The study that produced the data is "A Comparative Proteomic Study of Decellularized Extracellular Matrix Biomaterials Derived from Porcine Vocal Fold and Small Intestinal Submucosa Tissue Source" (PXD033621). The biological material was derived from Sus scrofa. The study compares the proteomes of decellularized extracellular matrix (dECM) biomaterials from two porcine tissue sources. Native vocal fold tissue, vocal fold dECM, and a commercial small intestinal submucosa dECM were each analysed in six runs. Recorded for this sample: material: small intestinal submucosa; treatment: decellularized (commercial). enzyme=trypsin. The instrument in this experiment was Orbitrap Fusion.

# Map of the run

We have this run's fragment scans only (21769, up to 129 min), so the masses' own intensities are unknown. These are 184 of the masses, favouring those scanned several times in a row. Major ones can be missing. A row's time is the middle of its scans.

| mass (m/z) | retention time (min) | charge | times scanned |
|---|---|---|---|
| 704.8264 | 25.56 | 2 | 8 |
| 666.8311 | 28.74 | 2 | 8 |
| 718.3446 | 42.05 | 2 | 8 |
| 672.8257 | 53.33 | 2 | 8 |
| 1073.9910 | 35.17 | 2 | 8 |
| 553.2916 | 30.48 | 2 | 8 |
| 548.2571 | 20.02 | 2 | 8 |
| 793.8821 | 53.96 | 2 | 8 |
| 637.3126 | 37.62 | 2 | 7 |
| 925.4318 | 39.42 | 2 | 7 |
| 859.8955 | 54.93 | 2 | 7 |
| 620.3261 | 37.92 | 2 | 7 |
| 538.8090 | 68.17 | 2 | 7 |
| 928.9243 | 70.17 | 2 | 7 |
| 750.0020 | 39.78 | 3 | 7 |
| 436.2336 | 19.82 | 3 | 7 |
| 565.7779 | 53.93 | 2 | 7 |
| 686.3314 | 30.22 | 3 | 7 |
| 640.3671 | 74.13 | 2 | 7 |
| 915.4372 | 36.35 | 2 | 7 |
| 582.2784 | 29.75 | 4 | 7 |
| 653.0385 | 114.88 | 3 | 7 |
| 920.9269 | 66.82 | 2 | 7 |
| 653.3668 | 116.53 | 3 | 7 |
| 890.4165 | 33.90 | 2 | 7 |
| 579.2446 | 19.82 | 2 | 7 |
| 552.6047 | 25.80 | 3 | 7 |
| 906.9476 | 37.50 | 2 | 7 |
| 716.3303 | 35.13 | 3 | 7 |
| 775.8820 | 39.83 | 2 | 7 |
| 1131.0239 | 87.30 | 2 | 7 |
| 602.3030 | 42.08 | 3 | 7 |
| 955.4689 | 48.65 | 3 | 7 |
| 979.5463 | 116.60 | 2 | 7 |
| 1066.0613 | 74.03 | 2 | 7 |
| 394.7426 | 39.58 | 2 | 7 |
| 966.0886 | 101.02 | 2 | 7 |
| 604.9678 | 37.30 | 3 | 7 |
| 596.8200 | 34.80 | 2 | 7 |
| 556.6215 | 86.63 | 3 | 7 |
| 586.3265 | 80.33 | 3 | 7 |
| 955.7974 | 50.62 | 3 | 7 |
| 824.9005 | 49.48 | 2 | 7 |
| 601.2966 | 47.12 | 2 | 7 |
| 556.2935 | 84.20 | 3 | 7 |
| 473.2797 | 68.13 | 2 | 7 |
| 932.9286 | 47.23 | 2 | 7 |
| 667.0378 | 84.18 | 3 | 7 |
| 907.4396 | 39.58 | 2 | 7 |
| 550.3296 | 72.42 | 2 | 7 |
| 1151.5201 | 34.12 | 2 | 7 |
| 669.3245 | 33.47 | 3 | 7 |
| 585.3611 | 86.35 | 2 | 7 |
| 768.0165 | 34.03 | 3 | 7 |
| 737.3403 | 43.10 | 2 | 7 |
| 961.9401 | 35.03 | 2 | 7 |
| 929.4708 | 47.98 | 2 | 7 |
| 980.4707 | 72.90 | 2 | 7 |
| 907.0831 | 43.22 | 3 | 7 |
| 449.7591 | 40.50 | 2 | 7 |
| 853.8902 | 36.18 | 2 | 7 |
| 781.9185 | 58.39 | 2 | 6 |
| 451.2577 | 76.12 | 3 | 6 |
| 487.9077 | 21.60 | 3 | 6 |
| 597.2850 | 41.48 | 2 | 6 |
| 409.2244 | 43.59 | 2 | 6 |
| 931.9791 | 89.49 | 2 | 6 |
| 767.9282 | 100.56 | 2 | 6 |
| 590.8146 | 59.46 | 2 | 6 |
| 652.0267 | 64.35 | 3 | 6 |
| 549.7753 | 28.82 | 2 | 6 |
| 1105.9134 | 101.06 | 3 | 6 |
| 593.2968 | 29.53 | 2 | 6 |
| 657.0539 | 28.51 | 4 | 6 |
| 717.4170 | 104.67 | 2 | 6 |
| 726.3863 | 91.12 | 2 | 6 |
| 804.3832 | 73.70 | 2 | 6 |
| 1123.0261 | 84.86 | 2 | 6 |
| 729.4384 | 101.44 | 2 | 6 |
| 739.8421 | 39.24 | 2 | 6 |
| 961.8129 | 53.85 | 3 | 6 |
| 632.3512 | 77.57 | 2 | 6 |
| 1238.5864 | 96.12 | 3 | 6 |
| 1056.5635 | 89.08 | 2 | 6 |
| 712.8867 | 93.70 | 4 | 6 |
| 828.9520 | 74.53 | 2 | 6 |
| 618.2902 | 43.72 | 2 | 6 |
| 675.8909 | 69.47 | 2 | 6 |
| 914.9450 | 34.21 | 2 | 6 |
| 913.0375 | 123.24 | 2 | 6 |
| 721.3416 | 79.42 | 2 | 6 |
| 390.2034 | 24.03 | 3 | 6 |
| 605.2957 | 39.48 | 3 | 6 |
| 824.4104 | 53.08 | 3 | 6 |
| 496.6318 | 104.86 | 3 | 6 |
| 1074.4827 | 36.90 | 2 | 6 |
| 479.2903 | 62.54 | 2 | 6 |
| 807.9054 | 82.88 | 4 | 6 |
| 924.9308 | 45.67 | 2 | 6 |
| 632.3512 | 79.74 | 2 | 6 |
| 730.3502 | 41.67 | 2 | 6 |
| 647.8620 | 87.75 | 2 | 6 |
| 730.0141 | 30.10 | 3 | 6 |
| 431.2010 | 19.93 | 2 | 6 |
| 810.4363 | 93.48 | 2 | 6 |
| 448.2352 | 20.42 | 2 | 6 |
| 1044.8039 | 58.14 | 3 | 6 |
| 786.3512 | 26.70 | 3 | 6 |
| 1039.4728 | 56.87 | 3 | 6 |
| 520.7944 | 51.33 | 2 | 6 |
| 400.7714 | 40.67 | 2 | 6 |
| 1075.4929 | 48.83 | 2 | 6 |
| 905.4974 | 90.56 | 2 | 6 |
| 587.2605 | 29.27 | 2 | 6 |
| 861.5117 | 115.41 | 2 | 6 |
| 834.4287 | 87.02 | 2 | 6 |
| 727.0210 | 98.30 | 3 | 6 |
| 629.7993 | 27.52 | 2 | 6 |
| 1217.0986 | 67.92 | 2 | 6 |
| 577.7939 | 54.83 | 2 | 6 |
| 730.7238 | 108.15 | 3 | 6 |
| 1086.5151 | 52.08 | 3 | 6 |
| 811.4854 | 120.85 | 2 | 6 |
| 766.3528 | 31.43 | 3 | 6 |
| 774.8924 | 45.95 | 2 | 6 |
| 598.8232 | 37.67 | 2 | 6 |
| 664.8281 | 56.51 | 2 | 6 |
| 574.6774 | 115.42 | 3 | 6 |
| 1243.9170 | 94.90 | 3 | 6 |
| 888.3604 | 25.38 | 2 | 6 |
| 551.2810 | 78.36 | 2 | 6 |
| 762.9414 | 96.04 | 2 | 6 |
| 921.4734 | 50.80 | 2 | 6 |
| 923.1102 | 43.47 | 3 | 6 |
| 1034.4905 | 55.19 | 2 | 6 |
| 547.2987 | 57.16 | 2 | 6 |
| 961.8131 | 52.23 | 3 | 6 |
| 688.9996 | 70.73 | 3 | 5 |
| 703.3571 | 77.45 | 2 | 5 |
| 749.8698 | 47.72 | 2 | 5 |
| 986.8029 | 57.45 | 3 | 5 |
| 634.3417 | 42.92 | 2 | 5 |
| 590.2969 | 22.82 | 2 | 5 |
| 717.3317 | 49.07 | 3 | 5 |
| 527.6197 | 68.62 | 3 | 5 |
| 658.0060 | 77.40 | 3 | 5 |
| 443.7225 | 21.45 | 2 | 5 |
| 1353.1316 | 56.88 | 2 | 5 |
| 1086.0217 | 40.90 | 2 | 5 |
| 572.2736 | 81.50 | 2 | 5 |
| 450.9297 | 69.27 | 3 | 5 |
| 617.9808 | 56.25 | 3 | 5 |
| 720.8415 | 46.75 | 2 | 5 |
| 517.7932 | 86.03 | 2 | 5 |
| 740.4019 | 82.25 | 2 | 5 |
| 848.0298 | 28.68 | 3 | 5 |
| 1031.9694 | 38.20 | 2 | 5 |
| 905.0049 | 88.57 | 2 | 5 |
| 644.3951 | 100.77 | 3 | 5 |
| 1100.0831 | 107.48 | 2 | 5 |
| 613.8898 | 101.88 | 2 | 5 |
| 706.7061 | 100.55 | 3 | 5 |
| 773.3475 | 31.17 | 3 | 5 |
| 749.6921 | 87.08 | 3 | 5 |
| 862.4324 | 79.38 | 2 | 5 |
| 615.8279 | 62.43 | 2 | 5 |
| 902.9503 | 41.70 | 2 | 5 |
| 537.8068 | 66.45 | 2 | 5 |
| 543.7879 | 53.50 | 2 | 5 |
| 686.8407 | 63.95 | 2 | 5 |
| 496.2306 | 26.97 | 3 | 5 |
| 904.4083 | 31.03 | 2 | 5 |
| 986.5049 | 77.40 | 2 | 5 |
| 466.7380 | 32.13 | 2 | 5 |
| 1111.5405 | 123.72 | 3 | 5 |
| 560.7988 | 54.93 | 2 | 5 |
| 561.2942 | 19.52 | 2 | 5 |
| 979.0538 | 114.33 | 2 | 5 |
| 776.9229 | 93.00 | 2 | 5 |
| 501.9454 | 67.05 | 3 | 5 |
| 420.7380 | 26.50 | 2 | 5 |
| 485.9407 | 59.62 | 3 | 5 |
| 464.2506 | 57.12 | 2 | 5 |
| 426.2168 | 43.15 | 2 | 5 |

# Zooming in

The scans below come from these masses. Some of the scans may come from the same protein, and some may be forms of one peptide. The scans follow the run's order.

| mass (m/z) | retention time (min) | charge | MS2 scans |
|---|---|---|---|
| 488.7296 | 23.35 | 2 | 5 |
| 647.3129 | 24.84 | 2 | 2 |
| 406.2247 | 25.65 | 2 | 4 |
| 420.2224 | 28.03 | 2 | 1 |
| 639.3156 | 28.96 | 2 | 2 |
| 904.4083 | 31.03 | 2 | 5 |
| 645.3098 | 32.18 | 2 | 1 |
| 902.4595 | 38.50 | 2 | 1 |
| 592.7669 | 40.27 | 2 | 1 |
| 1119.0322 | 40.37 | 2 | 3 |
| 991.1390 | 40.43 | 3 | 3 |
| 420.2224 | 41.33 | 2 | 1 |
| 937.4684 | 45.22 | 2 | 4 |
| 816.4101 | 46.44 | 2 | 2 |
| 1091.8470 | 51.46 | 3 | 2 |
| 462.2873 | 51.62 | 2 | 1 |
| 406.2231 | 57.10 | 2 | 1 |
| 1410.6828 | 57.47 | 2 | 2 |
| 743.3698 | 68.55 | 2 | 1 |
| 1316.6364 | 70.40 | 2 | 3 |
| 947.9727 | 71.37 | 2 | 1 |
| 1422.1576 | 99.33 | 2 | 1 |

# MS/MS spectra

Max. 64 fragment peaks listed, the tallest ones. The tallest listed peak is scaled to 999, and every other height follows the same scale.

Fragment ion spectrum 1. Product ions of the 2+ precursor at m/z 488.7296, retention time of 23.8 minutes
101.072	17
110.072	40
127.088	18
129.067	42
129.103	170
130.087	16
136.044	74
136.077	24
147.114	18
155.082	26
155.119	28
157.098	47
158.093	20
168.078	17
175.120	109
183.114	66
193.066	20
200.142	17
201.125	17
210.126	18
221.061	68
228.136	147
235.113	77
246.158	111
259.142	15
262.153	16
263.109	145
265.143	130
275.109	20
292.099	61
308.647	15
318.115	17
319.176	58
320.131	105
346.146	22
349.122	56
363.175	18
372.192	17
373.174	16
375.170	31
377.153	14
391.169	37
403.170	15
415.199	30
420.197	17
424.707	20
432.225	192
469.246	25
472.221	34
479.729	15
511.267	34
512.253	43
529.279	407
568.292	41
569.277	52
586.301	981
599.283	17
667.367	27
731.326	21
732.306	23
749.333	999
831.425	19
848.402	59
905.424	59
Ranking: no peptide assigned

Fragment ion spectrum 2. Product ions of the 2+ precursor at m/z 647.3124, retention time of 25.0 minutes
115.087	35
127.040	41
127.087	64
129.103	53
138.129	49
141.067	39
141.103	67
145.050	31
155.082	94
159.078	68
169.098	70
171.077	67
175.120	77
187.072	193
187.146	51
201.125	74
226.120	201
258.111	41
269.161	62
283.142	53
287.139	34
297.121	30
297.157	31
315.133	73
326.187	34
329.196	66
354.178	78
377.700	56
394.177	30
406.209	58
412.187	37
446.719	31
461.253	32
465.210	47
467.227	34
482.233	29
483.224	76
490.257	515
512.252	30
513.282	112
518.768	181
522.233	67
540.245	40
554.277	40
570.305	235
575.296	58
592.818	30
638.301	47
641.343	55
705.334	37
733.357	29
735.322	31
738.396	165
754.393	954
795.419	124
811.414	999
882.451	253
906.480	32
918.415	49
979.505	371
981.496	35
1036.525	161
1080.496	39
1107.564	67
Ranking:
1. GEAGPAGP[+15.9949]AGP[+15.9949]AGPR (likely, 70%)
2. another sequence or form (long shot, 30%)
Fragment matches: int. GP-CO = 127.087, int. PA-CO = 141.103, int. GP = 155.082, a2 = 159.078, int. PA = 169.098, int. GP[+15.9949] = 171.077, y1 = 175.120, b2 = 187.072, int. AGP = 226.120, b3 = 258.111, int. GPAG = 283.142, a4 = 287.139, b4-H2O = 297.121, int. AGPA = 297.157, b4 = 315.133, y3 = 329.196, y8++ = 377.700, b5-H2O = 394.177, y9++ = 406.209, b5 = 412.187, b6-H2O = 465.210, int. PAGP[+15.9949]AG = 467.227, b6 = 483.224, y11++ = 490.257, a7 = 512.252, y5 = 513.282, y12++ = 518.768, b7-H2O = 522.233, b7 = 540.245, y6 = 570.305, y7 = 641.343, y8 = 754.393, y9 = 811.414, y10 = 882.451, y11 = 979.505, y12 = 1036.525, y13 = 1107.564

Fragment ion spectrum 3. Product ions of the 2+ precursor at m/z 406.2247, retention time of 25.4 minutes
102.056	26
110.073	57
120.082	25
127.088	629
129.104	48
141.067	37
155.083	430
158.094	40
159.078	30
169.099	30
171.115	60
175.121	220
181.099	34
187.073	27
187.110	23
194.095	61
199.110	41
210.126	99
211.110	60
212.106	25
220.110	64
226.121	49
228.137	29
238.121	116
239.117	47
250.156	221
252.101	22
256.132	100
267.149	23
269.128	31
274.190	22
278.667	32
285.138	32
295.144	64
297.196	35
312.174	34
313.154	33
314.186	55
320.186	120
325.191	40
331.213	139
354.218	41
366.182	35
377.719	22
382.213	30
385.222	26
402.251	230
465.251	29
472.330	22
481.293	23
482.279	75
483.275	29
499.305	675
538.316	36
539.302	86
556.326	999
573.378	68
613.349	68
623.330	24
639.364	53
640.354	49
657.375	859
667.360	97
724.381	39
Ranking:
1. GPTGPAGVR (near certain, 99%)
Fragment matches: a2 = 127.088, int. TG-H2O = 141.067, b2 = 155.083, y1-NH3 = 158.094, int. TG = 159.078, int. PA = 169.099, int. PT-CO = 171.115, y1 = 175.121, int. PT-H2O = 181.099, int. PT = 199.110, int. GPA = 226.121, a3 = 228.137, b3-H2O = 238.121, y5++ = 250.156, b3 = 256.132, y2 = 274.190, y6++ = 278.667, b4-H2O = 295.144, b4 = 313.154, y3-NH3 = 314.186, y7-H2O++ = 320.186, int. PAGV = 325.191, y3 = 331.213, y8++ = 377.719, y4-NH3 = 385.222, y4 = 402.251, y5-NH3 = 482.279, y5 = 499.305, y6-NH3 = 539.302, y6 = 556.326, y7-H2O = 639.364, y7-NH3 = 640.354, y7 = 657.375

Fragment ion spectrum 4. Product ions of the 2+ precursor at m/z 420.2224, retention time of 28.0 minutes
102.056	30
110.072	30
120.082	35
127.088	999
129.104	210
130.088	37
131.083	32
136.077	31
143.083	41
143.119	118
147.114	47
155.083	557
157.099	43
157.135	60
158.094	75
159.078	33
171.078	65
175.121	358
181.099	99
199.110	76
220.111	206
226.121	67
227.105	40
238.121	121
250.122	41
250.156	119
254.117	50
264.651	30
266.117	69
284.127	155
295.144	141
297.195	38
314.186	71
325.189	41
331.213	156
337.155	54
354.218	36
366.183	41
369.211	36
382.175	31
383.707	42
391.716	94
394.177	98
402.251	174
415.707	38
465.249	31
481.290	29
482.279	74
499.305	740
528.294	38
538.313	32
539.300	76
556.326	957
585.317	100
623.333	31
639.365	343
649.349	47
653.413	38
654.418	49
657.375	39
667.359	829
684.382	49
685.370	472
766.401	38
Against scan 3, this peptide measures about 28.00 Da heavier. Shared peaks include that scan's b2, y1, y3, y4, y5, y5++ and y6. Shifted by that mass, divided by the ion's charge: scan 3's b3 to 284.127, y7 to 685.370, y8++ to 391.716.
Ranking:
1. GPT[+27.9949]GPAGVR (very likely, 85%)
2. [+27.9949]-GPTGPAGVR (long shot, 5%)
Fragment matches, taking the likeliest candidate: a2 = 127.088, int. GV-CO = 129.104, b2 = 155.083, int. GV = 157.099, y1-NH3 = 158.094, y1 = 175.121, int. PT[+27.9949]-CO = 199.110, int. GPA = 226.121, int. PT[+27.9949] = 227.105, y5++ = 250.156, b3-H2O = 266.117, b3 = 284.127, y3-NH3 = 314.186, int. PAGV = 325.189, y3 = 331.213, y8++ = 391.716, y4 = 402.251, y5-NH3 = 482.279, y5 = 499.305, y6-NH3 = 539.300, y6 = 556.326, y7-H2O = 667.359, y7 = 685.370

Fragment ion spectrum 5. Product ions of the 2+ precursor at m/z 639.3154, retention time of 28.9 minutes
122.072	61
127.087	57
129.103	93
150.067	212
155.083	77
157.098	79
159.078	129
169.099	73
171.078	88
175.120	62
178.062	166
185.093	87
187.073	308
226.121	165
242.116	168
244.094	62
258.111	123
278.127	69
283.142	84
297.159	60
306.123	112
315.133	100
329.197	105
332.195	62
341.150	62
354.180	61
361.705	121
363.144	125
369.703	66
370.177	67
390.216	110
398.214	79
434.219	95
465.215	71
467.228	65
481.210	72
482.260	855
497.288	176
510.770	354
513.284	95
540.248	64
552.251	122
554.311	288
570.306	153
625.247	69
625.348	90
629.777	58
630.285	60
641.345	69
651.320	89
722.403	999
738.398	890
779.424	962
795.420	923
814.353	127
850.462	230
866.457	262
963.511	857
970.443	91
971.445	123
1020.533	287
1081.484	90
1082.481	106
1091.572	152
Ranking:
1. GEAGPAGP[+15.9949]AGPAGPR (toss-up, 45%)
2. GEAGPAGPAGP[+15.9949]AGPR (long shot, 20%)
3. GEAGP[+15.9949]AGPAGPAGPR (long shot, 5%)
4. another sequence or form (long shot, 30%)
Fragment matches, taking the likeliest candidate: int. GP-CO = 127.087, int. GP = 155.083, int. P[+15.9949]A-CO = 157.098, a2 = 159.078, int. PA = 169.099, int. GP[+15.9949] = 171.078, y1 = 175.120, int. P[+15.9949]A = 185.093, b2 = 187.073, int. AGP = 226.121, int. AGP[+15.9949] = 242.116, b3 = 258.111, int. GPAG = 283.142, int. AGPA = 297.159, b4 = 315.133, y3 = 329.197, y8++ = 369.703, y9++ = 398.214, b6-H2O = 465.215, int. PAGP[+15.9949]AG = 467.228, y11++ = 482.260, y5 = 497.288, y12++ = 510.770, b7 = 540.248, y6 = 554.311, y7 = 625.348, y8 = 738.398, y9 = 795.420, y10 = 866.457, y11 = 963.511, y12 = 1020.533, y13 = 1091.572

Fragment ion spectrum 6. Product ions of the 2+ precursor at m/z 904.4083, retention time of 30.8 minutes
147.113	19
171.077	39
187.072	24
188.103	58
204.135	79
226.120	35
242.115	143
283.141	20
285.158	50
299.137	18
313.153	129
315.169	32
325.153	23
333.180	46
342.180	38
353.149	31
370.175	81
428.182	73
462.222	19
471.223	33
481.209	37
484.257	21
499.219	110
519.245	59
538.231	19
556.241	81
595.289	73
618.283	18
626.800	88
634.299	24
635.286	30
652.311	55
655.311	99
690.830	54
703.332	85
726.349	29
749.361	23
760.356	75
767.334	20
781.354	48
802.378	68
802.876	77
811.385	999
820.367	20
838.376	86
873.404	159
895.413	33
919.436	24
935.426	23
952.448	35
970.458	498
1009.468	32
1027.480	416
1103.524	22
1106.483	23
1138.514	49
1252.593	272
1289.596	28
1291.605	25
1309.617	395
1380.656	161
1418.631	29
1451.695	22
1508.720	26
Ranking:
1. GEP[+15.9949]GAAGPQGPP[+15.9949]GPSGEEGK (very likely, 90%)
Fragment matches: y1 = 147.113, int. P[+15.9949]G = 171.077, b2 = 187.072, y2 = 204.135, int. PQ = 226.120, int. P[+15.9949]GA = 242.115, int. GPQ = 283.141, int. GPSG = 299.137, int. P[+15.9949]GAA = 313.153, y3-H2O = 315.169, int. GPP[+15.9949]G = 325.153, y3 = 333.180, int. P[+15.9949]GAAG = 370.175, b5 = 428.182, y4 = 462.222, a6 = 471.223, b6-H2O = 481.209, b6 = 499.219, y5 = 519.245, b7-H2O = 538.231, b7 = 556.241, y13-NH3++ = 618.283, y13++ = 626.800, b8-H2O = 635.286, y14++ = 655.311, y15++ = 690.830, y7 = 703.332, y16++ = 726.349, y8 = 760.356, b9 = 781.354, y18-H2O++ = 802.378, y18-NH3++ = 802.876, y18++ = 811.385, b10-H2O = 820.367, b10 = 838.376, y9 = 873.404, precursor-H2O++ = 895.413, b11 = 935.426, y10-H2O = 952.448, y10 = 970.458, y11-H2O = 1009.468, y11 = 1027.480, y12-NH3 = 1138.514, y13 = 1252.593, b15 = 1289.596, y14-H2O = 1291.605, y14 = 1309.617, y15 = 1380.656, y16 = 1451.695, y17 = 1508.720

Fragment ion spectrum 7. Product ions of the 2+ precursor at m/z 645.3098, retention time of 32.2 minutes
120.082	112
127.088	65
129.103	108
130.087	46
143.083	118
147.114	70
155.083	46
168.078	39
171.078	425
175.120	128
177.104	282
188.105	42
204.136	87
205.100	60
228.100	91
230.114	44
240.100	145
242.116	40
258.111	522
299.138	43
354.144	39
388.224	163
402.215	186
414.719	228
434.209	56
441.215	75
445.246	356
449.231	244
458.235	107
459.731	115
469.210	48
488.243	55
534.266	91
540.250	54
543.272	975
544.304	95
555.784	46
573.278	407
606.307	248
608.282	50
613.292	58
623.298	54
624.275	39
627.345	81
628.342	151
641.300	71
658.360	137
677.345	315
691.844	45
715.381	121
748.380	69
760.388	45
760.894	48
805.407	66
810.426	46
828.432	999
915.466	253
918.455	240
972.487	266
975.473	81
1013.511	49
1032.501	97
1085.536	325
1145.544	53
Ranking:
1. GFP[+15.9949]GSP[+15.9949]GNVGP[+15.9949]AGK (likely, 75%)
2. another sequence or form (long shot, 25%)
Fragment matches: immonium F = 120.082, y1-H2O = 129.103, y1-NH3 = 130.087, int. P[+15.9949]G-CO = 143.083, y1 = 147.114, int. P[+15.9949]G = 171.078, a2 = 177.104, y2 = 204.136, b2 = 205.100, int. P[+15.9949]GS-H2O = 240.100, int. GP[+15.9949]A = 242.116, int. P[+15.9949]GS = 258.111, int. GP[+15.9949]AG = 299.138, y4 = 388.224, y9++ = 414.719, int. P[+15.9949]GNVG = 441.215, y5 = 445.246, y10-H2O++ = 449.231, y10++ = 458.235, y12-H2O++ = 534.266, y12++ = 543.272, y7 = 658.360, y8 = 715.381, y9 = 828.432, y10 = 915.466, y11 = 972.487, y12 = 1085.536

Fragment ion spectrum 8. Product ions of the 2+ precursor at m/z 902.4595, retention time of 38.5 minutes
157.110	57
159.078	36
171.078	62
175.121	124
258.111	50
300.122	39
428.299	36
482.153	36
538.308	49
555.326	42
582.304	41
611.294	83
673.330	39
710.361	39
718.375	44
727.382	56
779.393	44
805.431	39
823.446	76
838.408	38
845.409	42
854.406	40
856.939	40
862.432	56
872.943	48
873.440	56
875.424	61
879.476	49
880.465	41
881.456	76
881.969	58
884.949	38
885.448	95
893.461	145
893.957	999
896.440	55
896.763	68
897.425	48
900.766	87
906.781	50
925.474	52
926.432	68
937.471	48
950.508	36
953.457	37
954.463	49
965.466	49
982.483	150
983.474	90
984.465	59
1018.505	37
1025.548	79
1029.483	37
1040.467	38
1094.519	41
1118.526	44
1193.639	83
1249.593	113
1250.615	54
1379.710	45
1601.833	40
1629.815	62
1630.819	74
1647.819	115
Ranking:
1. RGPNGEVGSAGPP[+15.9949]GPP[+15.9949]GLR (likely, 65%)
2. another sequence or form (long shot, 35%)
Fragment matches: y1-H2O = 157.110, int. SA = 159.078, int. P[+15.9949]G = 171.078, y1 = 175.121, y5-NH3 = 538.308, y5 = 555.326, b6 = 611.294, b7 = 710.361, y8-NH3 = 805.431, b9 = 854.406, y9-NH3 = 862.432, y9 = 879.476, precursor-H2O++ = 893.461, precursor-NH3++ = 893.957, y10 = 950.508, b11-NH3 = 965.466, b11 = 982.483, y13 = 1193.639, b14 = 1249.593, y15 = 1379.710, b18 = 1629.815, y18-NH3 = 1630.819, y18 = 1647.819

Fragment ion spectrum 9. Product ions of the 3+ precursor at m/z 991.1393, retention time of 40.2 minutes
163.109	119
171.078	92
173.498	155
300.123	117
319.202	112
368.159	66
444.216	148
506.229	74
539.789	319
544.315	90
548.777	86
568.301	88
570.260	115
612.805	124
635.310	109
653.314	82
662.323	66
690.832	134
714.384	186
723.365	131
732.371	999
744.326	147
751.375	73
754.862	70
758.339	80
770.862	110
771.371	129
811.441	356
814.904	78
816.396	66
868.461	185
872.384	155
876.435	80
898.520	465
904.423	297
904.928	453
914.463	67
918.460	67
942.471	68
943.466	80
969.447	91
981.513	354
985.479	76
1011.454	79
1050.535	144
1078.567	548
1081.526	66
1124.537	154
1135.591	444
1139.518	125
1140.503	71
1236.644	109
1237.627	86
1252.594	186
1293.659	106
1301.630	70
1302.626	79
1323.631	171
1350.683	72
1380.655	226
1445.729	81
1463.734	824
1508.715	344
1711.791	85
Ranking: none found

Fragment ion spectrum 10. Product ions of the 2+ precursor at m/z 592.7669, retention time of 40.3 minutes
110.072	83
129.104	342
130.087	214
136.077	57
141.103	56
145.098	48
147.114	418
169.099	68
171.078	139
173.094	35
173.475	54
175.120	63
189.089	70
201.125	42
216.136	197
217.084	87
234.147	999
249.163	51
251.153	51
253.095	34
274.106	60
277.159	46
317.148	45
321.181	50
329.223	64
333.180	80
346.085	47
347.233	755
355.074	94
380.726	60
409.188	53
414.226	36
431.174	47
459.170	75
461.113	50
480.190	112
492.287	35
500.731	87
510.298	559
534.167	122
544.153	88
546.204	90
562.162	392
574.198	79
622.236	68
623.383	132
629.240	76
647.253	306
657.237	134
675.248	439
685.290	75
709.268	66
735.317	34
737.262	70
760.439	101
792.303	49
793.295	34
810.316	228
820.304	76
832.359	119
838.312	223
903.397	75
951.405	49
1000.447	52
Ranking:
1. TDGC[+47.9847]HIYLSK (very likely, 90%)
Fragment matches: immonium H = 110.072, y1-H2O = 129.104, y1-NH3 = 130.087, immonium Y = 136.077, y1 = 147.114, a2 = 189.089, int. LS = 201.125, y2-H2O = 216.136, b2 = 217.084, y2 = 234.147, int. IY-CO = 249.163, int. HI = 251.153, b3 = 274.106, int. IY = 277.159, y3-H2O = 329.223, int. GC[+47.9847]H = 346.085, y3 = 347.233, y6++ = 380.726, int. GC[+47.9847]HI = 459.170, int. DGC[+47.9847]H = 461.113, y4-H2O = 492.287, y4 = 510.298, a5 = 534.167, b5-H2O = 544.153, b5 = 562.162, y5 = 623.383, a6 = 647.253, b6-H2O = 657.237, b6 = 675.248, y6 = 760.439, a7 = 810.316, b7-H2O = 820.304, b7 = 838.312, b8 = 951.405

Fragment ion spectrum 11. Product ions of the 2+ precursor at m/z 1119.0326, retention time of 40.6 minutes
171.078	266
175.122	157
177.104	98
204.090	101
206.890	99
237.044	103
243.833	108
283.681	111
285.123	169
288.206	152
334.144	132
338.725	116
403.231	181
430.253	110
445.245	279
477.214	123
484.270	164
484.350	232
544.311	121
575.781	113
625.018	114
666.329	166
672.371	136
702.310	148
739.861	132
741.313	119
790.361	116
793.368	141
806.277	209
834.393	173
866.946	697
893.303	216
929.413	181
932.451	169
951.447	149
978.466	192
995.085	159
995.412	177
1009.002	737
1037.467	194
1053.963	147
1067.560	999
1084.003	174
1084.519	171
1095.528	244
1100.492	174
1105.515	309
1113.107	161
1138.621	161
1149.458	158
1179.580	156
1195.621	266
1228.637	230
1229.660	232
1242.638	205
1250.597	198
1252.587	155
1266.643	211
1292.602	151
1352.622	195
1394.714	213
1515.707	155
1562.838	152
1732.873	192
Ranking:
1. GYP[+15.9949]GNP[+15.9949]GPAGAAGAP[+15.9949]GPQGAVGP[+15.9949]AGK (long shot, 35%)
2. another sequence or form (likely, 65%)
Fragment matches: int. P[+15.9949]GN = 285.123, b3 = 334.144, y5 = 445.245, y6 = 544.311, y8 = 672.371, y21++ = 866.946, y24++ = 1009.002, y12 = 1067.560, y14 = 1195.621, y15 = 1266.643, y17 = 1394.714, y21 = 1732.873

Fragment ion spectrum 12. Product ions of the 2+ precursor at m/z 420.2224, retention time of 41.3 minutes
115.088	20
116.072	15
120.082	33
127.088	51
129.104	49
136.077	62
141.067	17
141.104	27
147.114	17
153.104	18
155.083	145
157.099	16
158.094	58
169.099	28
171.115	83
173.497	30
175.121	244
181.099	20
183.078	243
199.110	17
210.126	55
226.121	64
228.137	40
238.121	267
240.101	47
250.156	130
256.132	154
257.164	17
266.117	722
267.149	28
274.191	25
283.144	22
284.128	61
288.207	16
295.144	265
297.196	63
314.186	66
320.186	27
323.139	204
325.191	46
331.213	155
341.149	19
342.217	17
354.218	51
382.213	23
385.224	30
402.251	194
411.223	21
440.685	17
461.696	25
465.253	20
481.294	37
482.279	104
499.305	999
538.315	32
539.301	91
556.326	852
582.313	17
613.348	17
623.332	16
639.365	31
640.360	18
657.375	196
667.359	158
The same precursor as scan 4, but 13 min later. A modification may sit on another residue here, which would move the fragments between the two sites. The peaks in common include that scan's b3, y1, y3, y4, y5, y5++ and y6.
Ranking:
1. [+27.9949]-GPTGPAGVR (very likely, 90%)
Fragment matches: int. GV-CO = 129.104, int. PA-CO = 141.104, a2 = 155.083, int. GV = 157.099, y1-NH3 = 158.094, int. PA = 169.099, int. PT-CO = 171.115, y1 = 175.121, int. PT-H2O = 181.099, b2 = 183.078, int. PT = 199.110, int. GPA = 226.121, int. AGV = 228.137, y5++ = 250.156, a3 = 256.132, y2-NH3 = 257.164, b3-H2O = 266.117, y2 = 274.191, int. GPAG = 283.144, b3 = 284.128, y3-NH3 = 314.186, y7-H2O++ = 320.186, b4-H2O = 323.139, int. PAGV = 325.191, y3 = 331.213, b4 = 341.149, y4-NH3 = 385.224, y4 = 402.251, precursor-H2O++ = 411.223, y5-NH3 = 482.279, y5 = 499.305, y6-NH3 = 539.301, y6 = 556.326, y7-H2O = 639.365, y7 = 657.375

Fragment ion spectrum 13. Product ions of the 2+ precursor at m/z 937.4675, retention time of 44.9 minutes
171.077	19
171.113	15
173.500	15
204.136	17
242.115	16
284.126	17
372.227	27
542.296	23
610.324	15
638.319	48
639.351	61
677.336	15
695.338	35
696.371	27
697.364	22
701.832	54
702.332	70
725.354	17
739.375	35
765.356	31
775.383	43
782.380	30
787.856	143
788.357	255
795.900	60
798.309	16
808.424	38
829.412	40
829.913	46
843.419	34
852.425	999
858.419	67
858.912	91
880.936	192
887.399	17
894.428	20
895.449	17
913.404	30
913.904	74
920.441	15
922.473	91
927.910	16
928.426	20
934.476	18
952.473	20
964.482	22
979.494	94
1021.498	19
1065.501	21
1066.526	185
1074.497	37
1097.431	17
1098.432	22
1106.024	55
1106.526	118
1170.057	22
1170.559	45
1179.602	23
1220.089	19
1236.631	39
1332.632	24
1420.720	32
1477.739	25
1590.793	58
Ranking:
1. IGP[+15.9949]P[+15.9949]GPSGISGP[+15.9949]P[+15.9949]GPP[+15.9949]GPAGK (likely, 75%)
2. another sequence or form (long shot, 25%)
Fragment matches: int. GP[+15.9949] = 171.077, b2 = 171.113, y2 = 204.136, int. GPS = 242.115, int. GP[+15.9949]P[+15.9949] = 284.126, y4 = 372.227, y6 = 542.296, a7 = 610.324, b7 = 638.319, y7 = 639.351, b8-H2O = 677.336, b8 = 695.338, y8 = 696.371, y17++ = 739.375, y18++ = 795.900, b9 = 808.424, y19-H2O++ = 843.419, y19++ = 852.425, y20++ = 880.936, b10 = 895.449, y10 = 922.473, b11-H2O = 934.476, b11 = 952.473, y11 = 979.494, y12 = 1066.526, y13 = 1179.602, y14 = 1236.631, b15 = 1332.632, y16 = 1420.720, y17 = 1477.739, y18 = 1590.793

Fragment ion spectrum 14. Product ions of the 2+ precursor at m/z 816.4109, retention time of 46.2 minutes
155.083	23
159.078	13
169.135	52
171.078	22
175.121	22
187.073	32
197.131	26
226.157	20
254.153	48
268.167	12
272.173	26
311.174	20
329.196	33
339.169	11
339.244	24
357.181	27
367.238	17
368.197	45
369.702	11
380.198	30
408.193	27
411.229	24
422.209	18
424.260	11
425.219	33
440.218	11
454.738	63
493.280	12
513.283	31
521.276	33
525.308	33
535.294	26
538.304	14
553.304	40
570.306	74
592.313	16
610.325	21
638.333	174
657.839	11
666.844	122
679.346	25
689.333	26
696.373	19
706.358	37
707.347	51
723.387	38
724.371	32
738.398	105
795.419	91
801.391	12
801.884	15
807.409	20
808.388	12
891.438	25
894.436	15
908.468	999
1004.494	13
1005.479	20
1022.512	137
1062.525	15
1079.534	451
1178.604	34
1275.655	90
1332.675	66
Ranking:
1. GELGPVGNP[+15.9949]GPAGP[+15.9949]AGPR (likely, 75%)
2. another sequence or form (long shot, 25%)
Fragment matches: int. GP = 155.083, a2 = 159.078, int. PV-CO = 169.135, int. P[+15.9949]G = 171.078, y1 = 175.121, b2 = 187.073, int. PV = 197.131, int. GPV = 254.153, int. LGP = 268.167, y2 = 272.173, int. GPVG = 311.174, y3 = 329.196, b4-H2O = 339.169, b4 = 357.181, int. LGPV = 367.238, int. PVGN = 368.197, y10++ = 454.738, y5 = 513.283, a6 = 525.308, b6-H2O = 535.294, b6 = 553.304, y6 = 570.306, b7-H2O = 592.313, b7 = 610.325, y14++ = 638.333, y15++ = 666.844, a8 = 696.373, b8-H2O = 706.358, b8-NH3 = 707.347, y16++ = 723.387, b8 = 724.371, y8 = 738.398, y9 = 795.419, precursor-H2O++ = 807.409, y10-NH3 = 891.438, b10 = 894.436, y10 = 908.468, y11-NH3 = 1005.479, y11 = 1022.512, b12 = 1062.525, y12 = 1079.534, y13 = 1178.604, y14 = 1275.655, y15 = 1332.675

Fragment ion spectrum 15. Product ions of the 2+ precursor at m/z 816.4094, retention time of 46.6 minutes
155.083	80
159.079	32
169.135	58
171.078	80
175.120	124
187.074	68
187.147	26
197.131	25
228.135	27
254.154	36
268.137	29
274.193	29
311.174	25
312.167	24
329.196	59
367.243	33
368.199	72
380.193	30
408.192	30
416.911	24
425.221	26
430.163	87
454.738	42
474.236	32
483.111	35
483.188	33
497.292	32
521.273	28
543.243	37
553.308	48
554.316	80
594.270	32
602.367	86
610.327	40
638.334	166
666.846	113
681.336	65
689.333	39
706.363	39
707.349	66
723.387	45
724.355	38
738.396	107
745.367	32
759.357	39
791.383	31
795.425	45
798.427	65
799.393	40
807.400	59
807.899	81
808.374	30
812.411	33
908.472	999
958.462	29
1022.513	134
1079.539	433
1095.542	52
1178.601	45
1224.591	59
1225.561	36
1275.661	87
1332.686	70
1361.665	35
Ranking:
1. GELGPVGNP[+15.9949]GP[+15.9949]AGPAGPR (likely, 75%)
2. another sequence or form (long shot, 25%)
Fragment matches: int. GP = 155.083, a2 = 159.079, int. PV-CO = 169.135, int. P[+15.9949]G = 171.078, y1 = 175.120, b2 = 187.074, int. PV = 197.131, int. GPV = 254.154, int. GPVG = 311.174, y3-NH3 = 312.167, y3 = 329.196, int. PVGN = 368.199, y10++ = 454.738, y5 = 497.292, b6 = 553.308, y6 = 554.316, b7 = 610.327, y14++ = 638.334, y15++ = 666.846, b8-H2O = 706.363, b8-NH3 = 707.349, y16++ = 723.387, y8 = 738.396, y9 = 795.425, precursor-NH3++ = 807.899, y10 = 908.472, y11 = 1022.513, y12 = 1079.539, y13 = 1178.601, y14 = 1275.661, y15 = 1332.686

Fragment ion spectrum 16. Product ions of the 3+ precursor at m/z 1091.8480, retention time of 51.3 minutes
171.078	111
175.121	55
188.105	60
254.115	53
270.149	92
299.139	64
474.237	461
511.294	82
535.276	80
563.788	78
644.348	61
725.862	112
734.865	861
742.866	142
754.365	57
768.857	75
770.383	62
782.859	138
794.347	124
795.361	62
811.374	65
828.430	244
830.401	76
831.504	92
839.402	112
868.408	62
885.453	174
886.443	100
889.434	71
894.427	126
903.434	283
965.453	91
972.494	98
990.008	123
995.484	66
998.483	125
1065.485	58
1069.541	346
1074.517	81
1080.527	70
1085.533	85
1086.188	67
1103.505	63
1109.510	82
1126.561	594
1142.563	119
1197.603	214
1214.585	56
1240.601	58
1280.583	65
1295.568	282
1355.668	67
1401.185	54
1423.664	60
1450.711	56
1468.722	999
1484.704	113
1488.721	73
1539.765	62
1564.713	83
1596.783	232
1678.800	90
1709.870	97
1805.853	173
Ranking:
1. GPSGP[+15.9949]P[+15.9949]GP[+15.9949]DGNKGEP[+15.9949]GVLGAP[+15.9949]GTAGPSGPSGLP[+15.9949]GER (long shot, 15%)
2. GP[+15.9949]SGP[+15.9949]P[+15.9949]GPDGNKGEP[+15.9949]GVLGAP[+15.9949]GTAGPSGPSGLP[+15.9949]GER (long shot, 10%)
3. GP[+15.9949]SGPP[+15.9949]GP[+15.9949]DGNKGEP[+15.9949]GVLGAP[+15.9949]GTAGPSGPSGLP[+15.9949]GER (long shot, 10%)
4. another sequence or form (likely, 65%)
Fragment matches, taking the likeliest candidate: int. GP[+15.9949] = 171.078, y1 = 175.121, int. P[+15.9949]GV = 270.149, b4 = 299.139, y4 = 474.237, int. P[+15.9949]GVLGA = 511.294, y11++ = 535.276, y12++ = 563.788, y6 = 644.348, y16-H2O++ = 725.862, y16++ = 734.865, y17++ = 770.383, b17++ = 782.859, y8 = 828.430, b18-H2O++ = 830.401, b18++ = 839.402, y9 = 885.453, b20-H2O++ = 894.427, b20++ = 903.434, y10 = 972.494, y22++ = 990.008, y11 = 1069.541, b24++ = 1074.517, precursor-NH3+++ = 1086.188, b12 = 1109.510, y12 = 1126.561, y13 = 1197.603, b14 = 1295.568, y15 = 1355.668, y16-H2O = 1450.711, y16 = 1468.722, y17 = 1539.765, b17 = 1564.713, y18 = 1596.783, y19 = 1709.870, b20 = 1805.853

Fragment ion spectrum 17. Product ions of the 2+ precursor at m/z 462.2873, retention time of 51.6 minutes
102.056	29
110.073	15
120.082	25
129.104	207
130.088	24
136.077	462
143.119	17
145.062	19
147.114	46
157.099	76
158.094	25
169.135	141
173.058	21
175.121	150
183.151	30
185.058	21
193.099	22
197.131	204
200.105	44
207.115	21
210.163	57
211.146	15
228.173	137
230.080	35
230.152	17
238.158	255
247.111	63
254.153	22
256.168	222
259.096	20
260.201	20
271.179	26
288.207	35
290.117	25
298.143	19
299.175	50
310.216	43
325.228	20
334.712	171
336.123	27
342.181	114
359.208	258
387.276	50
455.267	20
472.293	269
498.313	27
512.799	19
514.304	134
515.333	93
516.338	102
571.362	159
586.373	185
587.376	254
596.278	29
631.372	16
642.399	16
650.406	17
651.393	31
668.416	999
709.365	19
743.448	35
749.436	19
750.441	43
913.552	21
Ranking:
1. AALPVSPLR (toss-up, 45%)
2. AALVPSPLR (long shot, 30%)
3. another sequence or form (long shot, 25%)
Fragment matches, taking the likeliest candidate: y1-NH3 = 158.094, int. PV-CO = 169.135, y1 = 175.121, int. LP-CO = 183.151, int. PV = 197.131, int. LP = 211.146, a3 = 228.173, b3-H2O = 238.158, b3 = 256.168, y2-NH3 = 271.179, y2 = 288.207, int. LPV = 310.216, y6++ = 334.712, y4-NH3 = 455.267, y4 = 472.293, y5 = 571.362, y6-H2O = 650.406, y6-NH3 = 651.393, y6 = 668.416

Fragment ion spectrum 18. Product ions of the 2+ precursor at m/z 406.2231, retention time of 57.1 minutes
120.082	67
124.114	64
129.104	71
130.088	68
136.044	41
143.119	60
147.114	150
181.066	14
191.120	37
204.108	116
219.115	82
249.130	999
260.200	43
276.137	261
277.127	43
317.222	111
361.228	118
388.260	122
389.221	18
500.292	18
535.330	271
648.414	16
Ranking:
1. M[+31.9898]IFAGIK (very likely, 90%)
Fragment matches: immonium F = 120.082, y1-H2O = 129.104, y1-NH3 = 130.088, a1 = 136.044, y1 = 147.114, int. FA-CO = 191.120, int. FA = 219.115, a2 = 249.130, y2 = 260.200, int. FAG = 276.137, b2 = 277.127, y3 = 317.222, y4 = 388.260, int. IFAG = 389.221, y5 = 535.330, y6 = 648.414

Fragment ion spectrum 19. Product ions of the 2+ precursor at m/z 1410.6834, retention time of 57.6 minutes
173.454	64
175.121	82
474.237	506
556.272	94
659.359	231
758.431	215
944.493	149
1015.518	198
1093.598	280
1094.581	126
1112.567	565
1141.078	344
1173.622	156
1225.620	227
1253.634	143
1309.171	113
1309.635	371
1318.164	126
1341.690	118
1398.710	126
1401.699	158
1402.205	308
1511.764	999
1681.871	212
Ranking:
1. GEQGPAGPP[+15.9949]GFQGLP[+15.9949]GPAGTAGEVGKP[+15.9949]GER (long shot, 35%)
2. another sequence or form (likely, 65%)
Fragment matches: y1 = 175.121, y4 = 474.237, y6 = 659.359, y7 = 758.431, y9 = 944.493, y10 = 1015.518, y23++ = 1112.567, y24++ = 1141.078, y27++ = 1253.634, b14 = 1309.635, y14 = 1341.690, y15 = 1398.710, precursor-H2O++ = 1401.699, precursor-H2O++ isotope = 1402.205, y16 = 1511.764, y18 = 1681.871

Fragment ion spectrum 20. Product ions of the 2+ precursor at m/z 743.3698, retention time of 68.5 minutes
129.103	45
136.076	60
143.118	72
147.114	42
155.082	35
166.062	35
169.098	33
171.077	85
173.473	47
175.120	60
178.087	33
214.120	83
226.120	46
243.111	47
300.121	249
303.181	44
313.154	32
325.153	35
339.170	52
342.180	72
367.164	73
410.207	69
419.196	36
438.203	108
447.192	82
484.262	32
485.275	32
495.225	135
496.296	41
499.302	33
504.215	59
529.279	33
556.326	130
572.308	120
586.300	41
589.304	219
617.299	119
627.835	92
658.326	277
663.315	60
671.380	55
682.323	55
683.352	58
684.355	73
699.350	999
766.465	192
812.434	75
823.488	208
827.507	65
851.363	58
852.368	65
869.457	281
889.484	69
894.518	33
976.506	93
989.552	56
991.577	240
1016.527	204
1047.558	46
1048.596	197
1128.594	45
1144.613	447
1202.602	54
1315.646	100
Ranking:
1. GIP[+15.9949]GEFGLP[+15.9949]GP[+15.9949]AGP[+15.9949]R (likely, 75%)
2. another sequence or form (long shot, 25%)
Fragment matches: a2 = 143.118, y1 = 175.120, int. P[+15.9949]GE = 300.121, int. P[+15.9949]GEF = 447.192, int. P[+15.9949]GEFG = 504.215, y5 = 529.279, y6 = 586.300, a6 = 589.304, b6 = 617.299, y13++ = 658.326, y7-NH3 = 682.323, y7 = 699.350, y8 = 812.434, y9 = 869.457, y10 = 1016.527, y12 = 1202.602, y13 = 1315.646

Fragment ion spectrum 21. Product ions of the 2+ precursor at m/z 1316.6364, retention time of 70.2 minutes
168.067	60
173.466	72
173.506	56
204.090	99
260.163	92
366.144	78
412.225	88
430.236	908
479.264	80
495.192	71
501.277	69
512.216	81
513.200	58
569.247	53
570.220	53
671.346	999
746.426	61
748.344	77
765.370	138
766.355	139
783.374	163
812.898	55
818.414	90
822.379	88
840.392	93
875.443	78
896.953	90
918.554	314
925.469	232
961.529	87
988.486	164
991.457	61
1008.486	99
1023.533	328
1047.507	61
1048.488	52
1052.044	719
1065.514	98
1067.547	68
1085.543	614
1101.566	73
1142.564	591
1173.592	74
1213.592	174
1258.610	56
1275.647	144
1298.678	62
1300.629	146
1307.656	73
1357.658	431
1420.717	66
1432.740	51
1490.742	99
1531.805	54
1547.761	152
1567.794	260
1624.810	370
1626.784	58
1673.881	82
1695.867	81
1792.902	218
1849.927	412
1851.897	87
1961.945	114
Ranking:
1. GNDGSVGPVGPAGPIGSAGPP[+15.9949]GFP[+15.9949]GAP[+15.9949]GP[+15.9949]K (likely, 75%)
2. another sequence or form (long shot, 25%)
Fragment matches: y2 = 260.163, y4-H2O = 412.225, y4 = 430.236, int. PVGPAG = 479.264, y5 = 501.277, b6-H2O = 512.216, b6-NH3 = 513.200, b7-H2O = 569.247, b7-NH3 = 570.220, y7 = 671.346, b9-H2O = 765.370, b9-NH3 = 766.355, b9 = 783.374, y18++ = 812.898, y8 = 818.414, b10-H2O = 822.379, b10 = 840.392, y9 = 875.443, y20++ = 896.953, y21++ = 925.469, y10 = 988.486, b12-NH3 = 991.457, b12 = 1008.486, y23++ = 1023.533, b13-H2O = 1047.507, b13-NH3 = 1048.488, y24++ = 1052.044, b13 = 1065.514, y11 = 1085.543, y25++ = 1101.566, y12 = 1142.564, y27++ = 1173.592, y13 = 1213.592, b15-NH3 = 1258.610, b15 = 1275.647, y14 = 1300.629, precursor-H2O++ = 1307.656, y15 = 1357.658, b18 = 1490.742, b19 = 1547.761, y17 = 1567.794, y18 = 1624.810, b20-H2O = 1626.784, y19 = 1695.867, y20 = 1792.902, y21 = 1849.927, b23 = 1961.945

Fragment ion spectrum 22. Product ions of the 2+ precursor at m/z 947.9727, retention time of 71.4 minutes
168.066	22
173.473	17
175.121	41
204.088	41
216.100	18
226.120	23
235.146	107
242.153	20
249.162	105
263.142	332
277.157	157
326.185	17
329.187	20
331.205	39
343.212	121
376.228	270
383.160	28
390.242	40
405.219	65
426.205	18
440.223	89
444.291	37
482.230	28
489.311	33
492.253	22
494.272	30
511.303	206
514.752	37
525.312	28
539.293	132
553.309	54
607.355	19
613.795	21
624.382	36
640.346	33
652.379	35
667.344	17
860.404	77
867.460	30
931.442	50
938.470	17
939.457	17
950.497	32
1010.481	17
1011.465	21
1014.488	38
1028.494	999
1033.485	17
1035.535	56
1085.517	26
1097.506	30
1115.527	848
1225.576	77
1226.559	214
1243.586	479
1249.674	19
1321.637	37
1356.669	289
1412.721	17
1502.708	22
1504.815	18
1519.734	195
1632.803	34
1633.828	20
Ranking:
1. VYIYLQSPAGM[+31.9898]EPAPAR (very likely, 90%)
Fragment matches: y1 = 175.121, int. QS = 216.100, int. PAG = 226.120, a2 = 235.146, int. LQ = 242.153, int. YI-CO = 249.162, b2 = 263.142, int. YI = 277.157, y3-NH3 = 326.185, int. LQS = 329.187, y3 = 343.212, b3 = 376.228, int. IYL = 390.242, int. YLQ = 405.219, int. YIY = 440.223, int. YLQS = 492.253, y5-NH3 = 494.272, y5 = 511.303, y10++ = 514.752, b4 = 539.293, int. YIYL = 553.309, a5 = 624.382, y6 = 640.346, b5 = 652.379, y8 = 860.404, b7 = 867.460, y9 = 931.442, precursor-NH3++ = 939.457, y10-H2O = 1010.481, y10-NH3 = 1011.465, y10 = 1028.494, y11-H2O = 1097.506, y11 = 1115.527, y12-H2O = 1225.576, y12-NH3 = 1226.559, y12 = 1243.586, y13 = 1356.669, y14-NH3 = 1502.708, y14 = 1519.734, y15 = 1632.803

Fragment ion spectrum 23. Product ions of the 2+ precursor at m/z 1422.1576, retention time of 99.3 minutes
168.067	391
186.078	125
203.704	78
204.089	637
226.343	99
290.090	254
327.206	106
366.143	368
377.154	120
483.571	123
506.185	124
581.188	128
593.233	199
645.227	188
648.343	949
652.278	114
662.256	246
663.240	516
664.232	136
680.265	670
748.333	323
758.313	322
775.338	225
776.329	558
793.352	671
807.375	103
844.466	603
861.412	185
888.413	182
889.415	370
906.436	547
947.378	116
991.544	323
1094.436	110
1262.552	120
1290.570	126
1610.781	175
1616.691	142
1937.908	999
Ranking:
1. SSEM[+31.9898]NVLIPTEGGDFNEFPVPEQFK (toss-up, 40%)
2. another sequence or form (toss-up, 60%)
Fragment matches: int. NVL = 327.206, int. M[+31.9898]NV = 377.154, b5 = 581.188, y5 = 648.343, b6-H2O = 662.256, b6-NH3 = 663.240, b6 = 680.265, b7-H2O = 775.338, b7-NH3 = 776.329, b7 = 793.352, y7 = 844.466, y15-H2O++ = 861.412, b8-H2O = 888.413, b8-NH3 = 889.415, b8 = 906.436, y8 = 991.544, y14 = 1610.781, y17 = 1937.908

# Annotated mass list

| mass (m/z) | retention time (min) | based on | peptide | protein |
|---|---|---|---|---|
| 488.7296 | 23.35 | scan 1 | unassigned | - |
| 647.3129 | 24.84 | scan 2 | GEAGPAGP[+15.9949]AGP[+15.9949]AGPR (uncertain) | COL1A2, if the peptide is right |
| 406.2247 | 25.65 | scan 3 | GPTGPAGVR | COL1A2 |
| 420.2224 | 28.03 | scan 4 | GPT[+27.9949]GPAGVR (site uncertain) | COL1A2 |
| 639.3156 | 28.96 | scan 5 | GEAGPAGP[+15.9949]AGPAGPR (only a guess) | COL1A2, if the peptide is right |
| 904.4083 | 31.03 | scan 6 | GEP[+15.9949]GAAGPQGPP[+15.9949]GPSGEEGK | COL1A2 |
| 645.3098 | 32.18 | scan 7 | GFP[+15.9949]GSP[+15.9949]GNVGP[+15.9949]AGK (uncertain) | COL1A2, if the peptide is right |
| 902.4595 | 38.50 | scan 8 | RGPNGEVGSAGPP[+15.9949]GPP[+15.9949]GLR (uncertain) | COL1A2, if the peptide is right |
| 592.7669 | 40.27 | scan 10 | TDGC[+47.9847]HIYLSK | Adenylyl cyclase-associated protein (A0A480VUQ3) |
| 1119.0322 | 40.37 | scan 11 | GYP[+15.9949]GNP[+15.9949]GPAGAAGAP[+15.9949]GPQGAVGP[+15.9949]AGK (only a guess) | COL1A2, if the peptide is right |
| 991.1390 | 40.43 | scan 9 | unassigned | - |
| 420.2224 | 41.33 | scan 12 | [+27.9949]-GPTGPAGVR | COL1A2 |
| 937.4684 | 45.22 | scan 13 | IGP[+15.9949]P[+15.9949]GPSGISGP[+15.9949]P[+15.9949]GPP[+15.9949]GPAGK (uncertain) | COL1A2, if the peptide is right |
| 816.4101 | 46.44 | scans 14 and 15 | GELGPVGNP[+15.9949]GP[+15.9949]AGPAGPR (uncertain) | COL1A2, if the peptide is right |
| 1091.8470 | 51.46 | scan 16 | GPSGP[+15.9949]P[+15.9949]GP[+15.9949]DGNKGEP[+15.9949]GVLGAP[+15.9949]GTAGPSGPSGLP[+15.9949]GER (only a guess) | COL1A2, if the peptide is right |
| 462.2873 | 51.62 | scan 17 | AALPVSPLR (only a guess) | - |
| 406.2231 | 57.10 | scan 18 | M[+31.9898]IFAGIK | CYCS |
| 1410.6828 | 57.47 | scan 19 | GEQGPAGPP[+15.9949]GFQGLP[+15.9949]GPAGTAGEVGKP[+15.9949]GER (only a guess) | COL1A2, if the peptide is right |
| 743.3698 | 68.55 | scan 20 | GIP[+15.9949]GEFGLP[+15.9949]GP[+15.9949]AGP[+15.9949]R (uncertain) | COL1A2, if the peptide is right |
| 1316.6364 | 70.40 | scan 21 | GNDGSVGPVGPAGPIGSAGPP[+15.9949]GFP[+15.9949]GAP[+15.9949]GP[+15.9949]K (uncertain) | COL1A2, if the peptide is right |
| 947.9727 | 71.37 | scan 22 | VYIYLQSPAGM[+31.9898]EPAPAR | Integrin alpha-5 (A0A481ARM8) |
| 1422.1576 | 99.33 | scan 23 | SSEM[+31.9898]NVLIPTEGGDFNEFPVPEQFK (only a guess) | Adenylyl cyclase-associated protein (A0A480VUQ3), if the peptide is right |

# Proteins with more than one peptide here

- Scans 3, 4, 6 and 12: 2 peptides of Collagen type I alpha 2 chain (COL1A2, A0A8W4FM91). These scans cover residues 363-382 and 426-434 of its 1367 residues. Scans 2, 5, 7, 8, 11, 13, 14, 15, 16, 19, 20 and 21 may belong here too.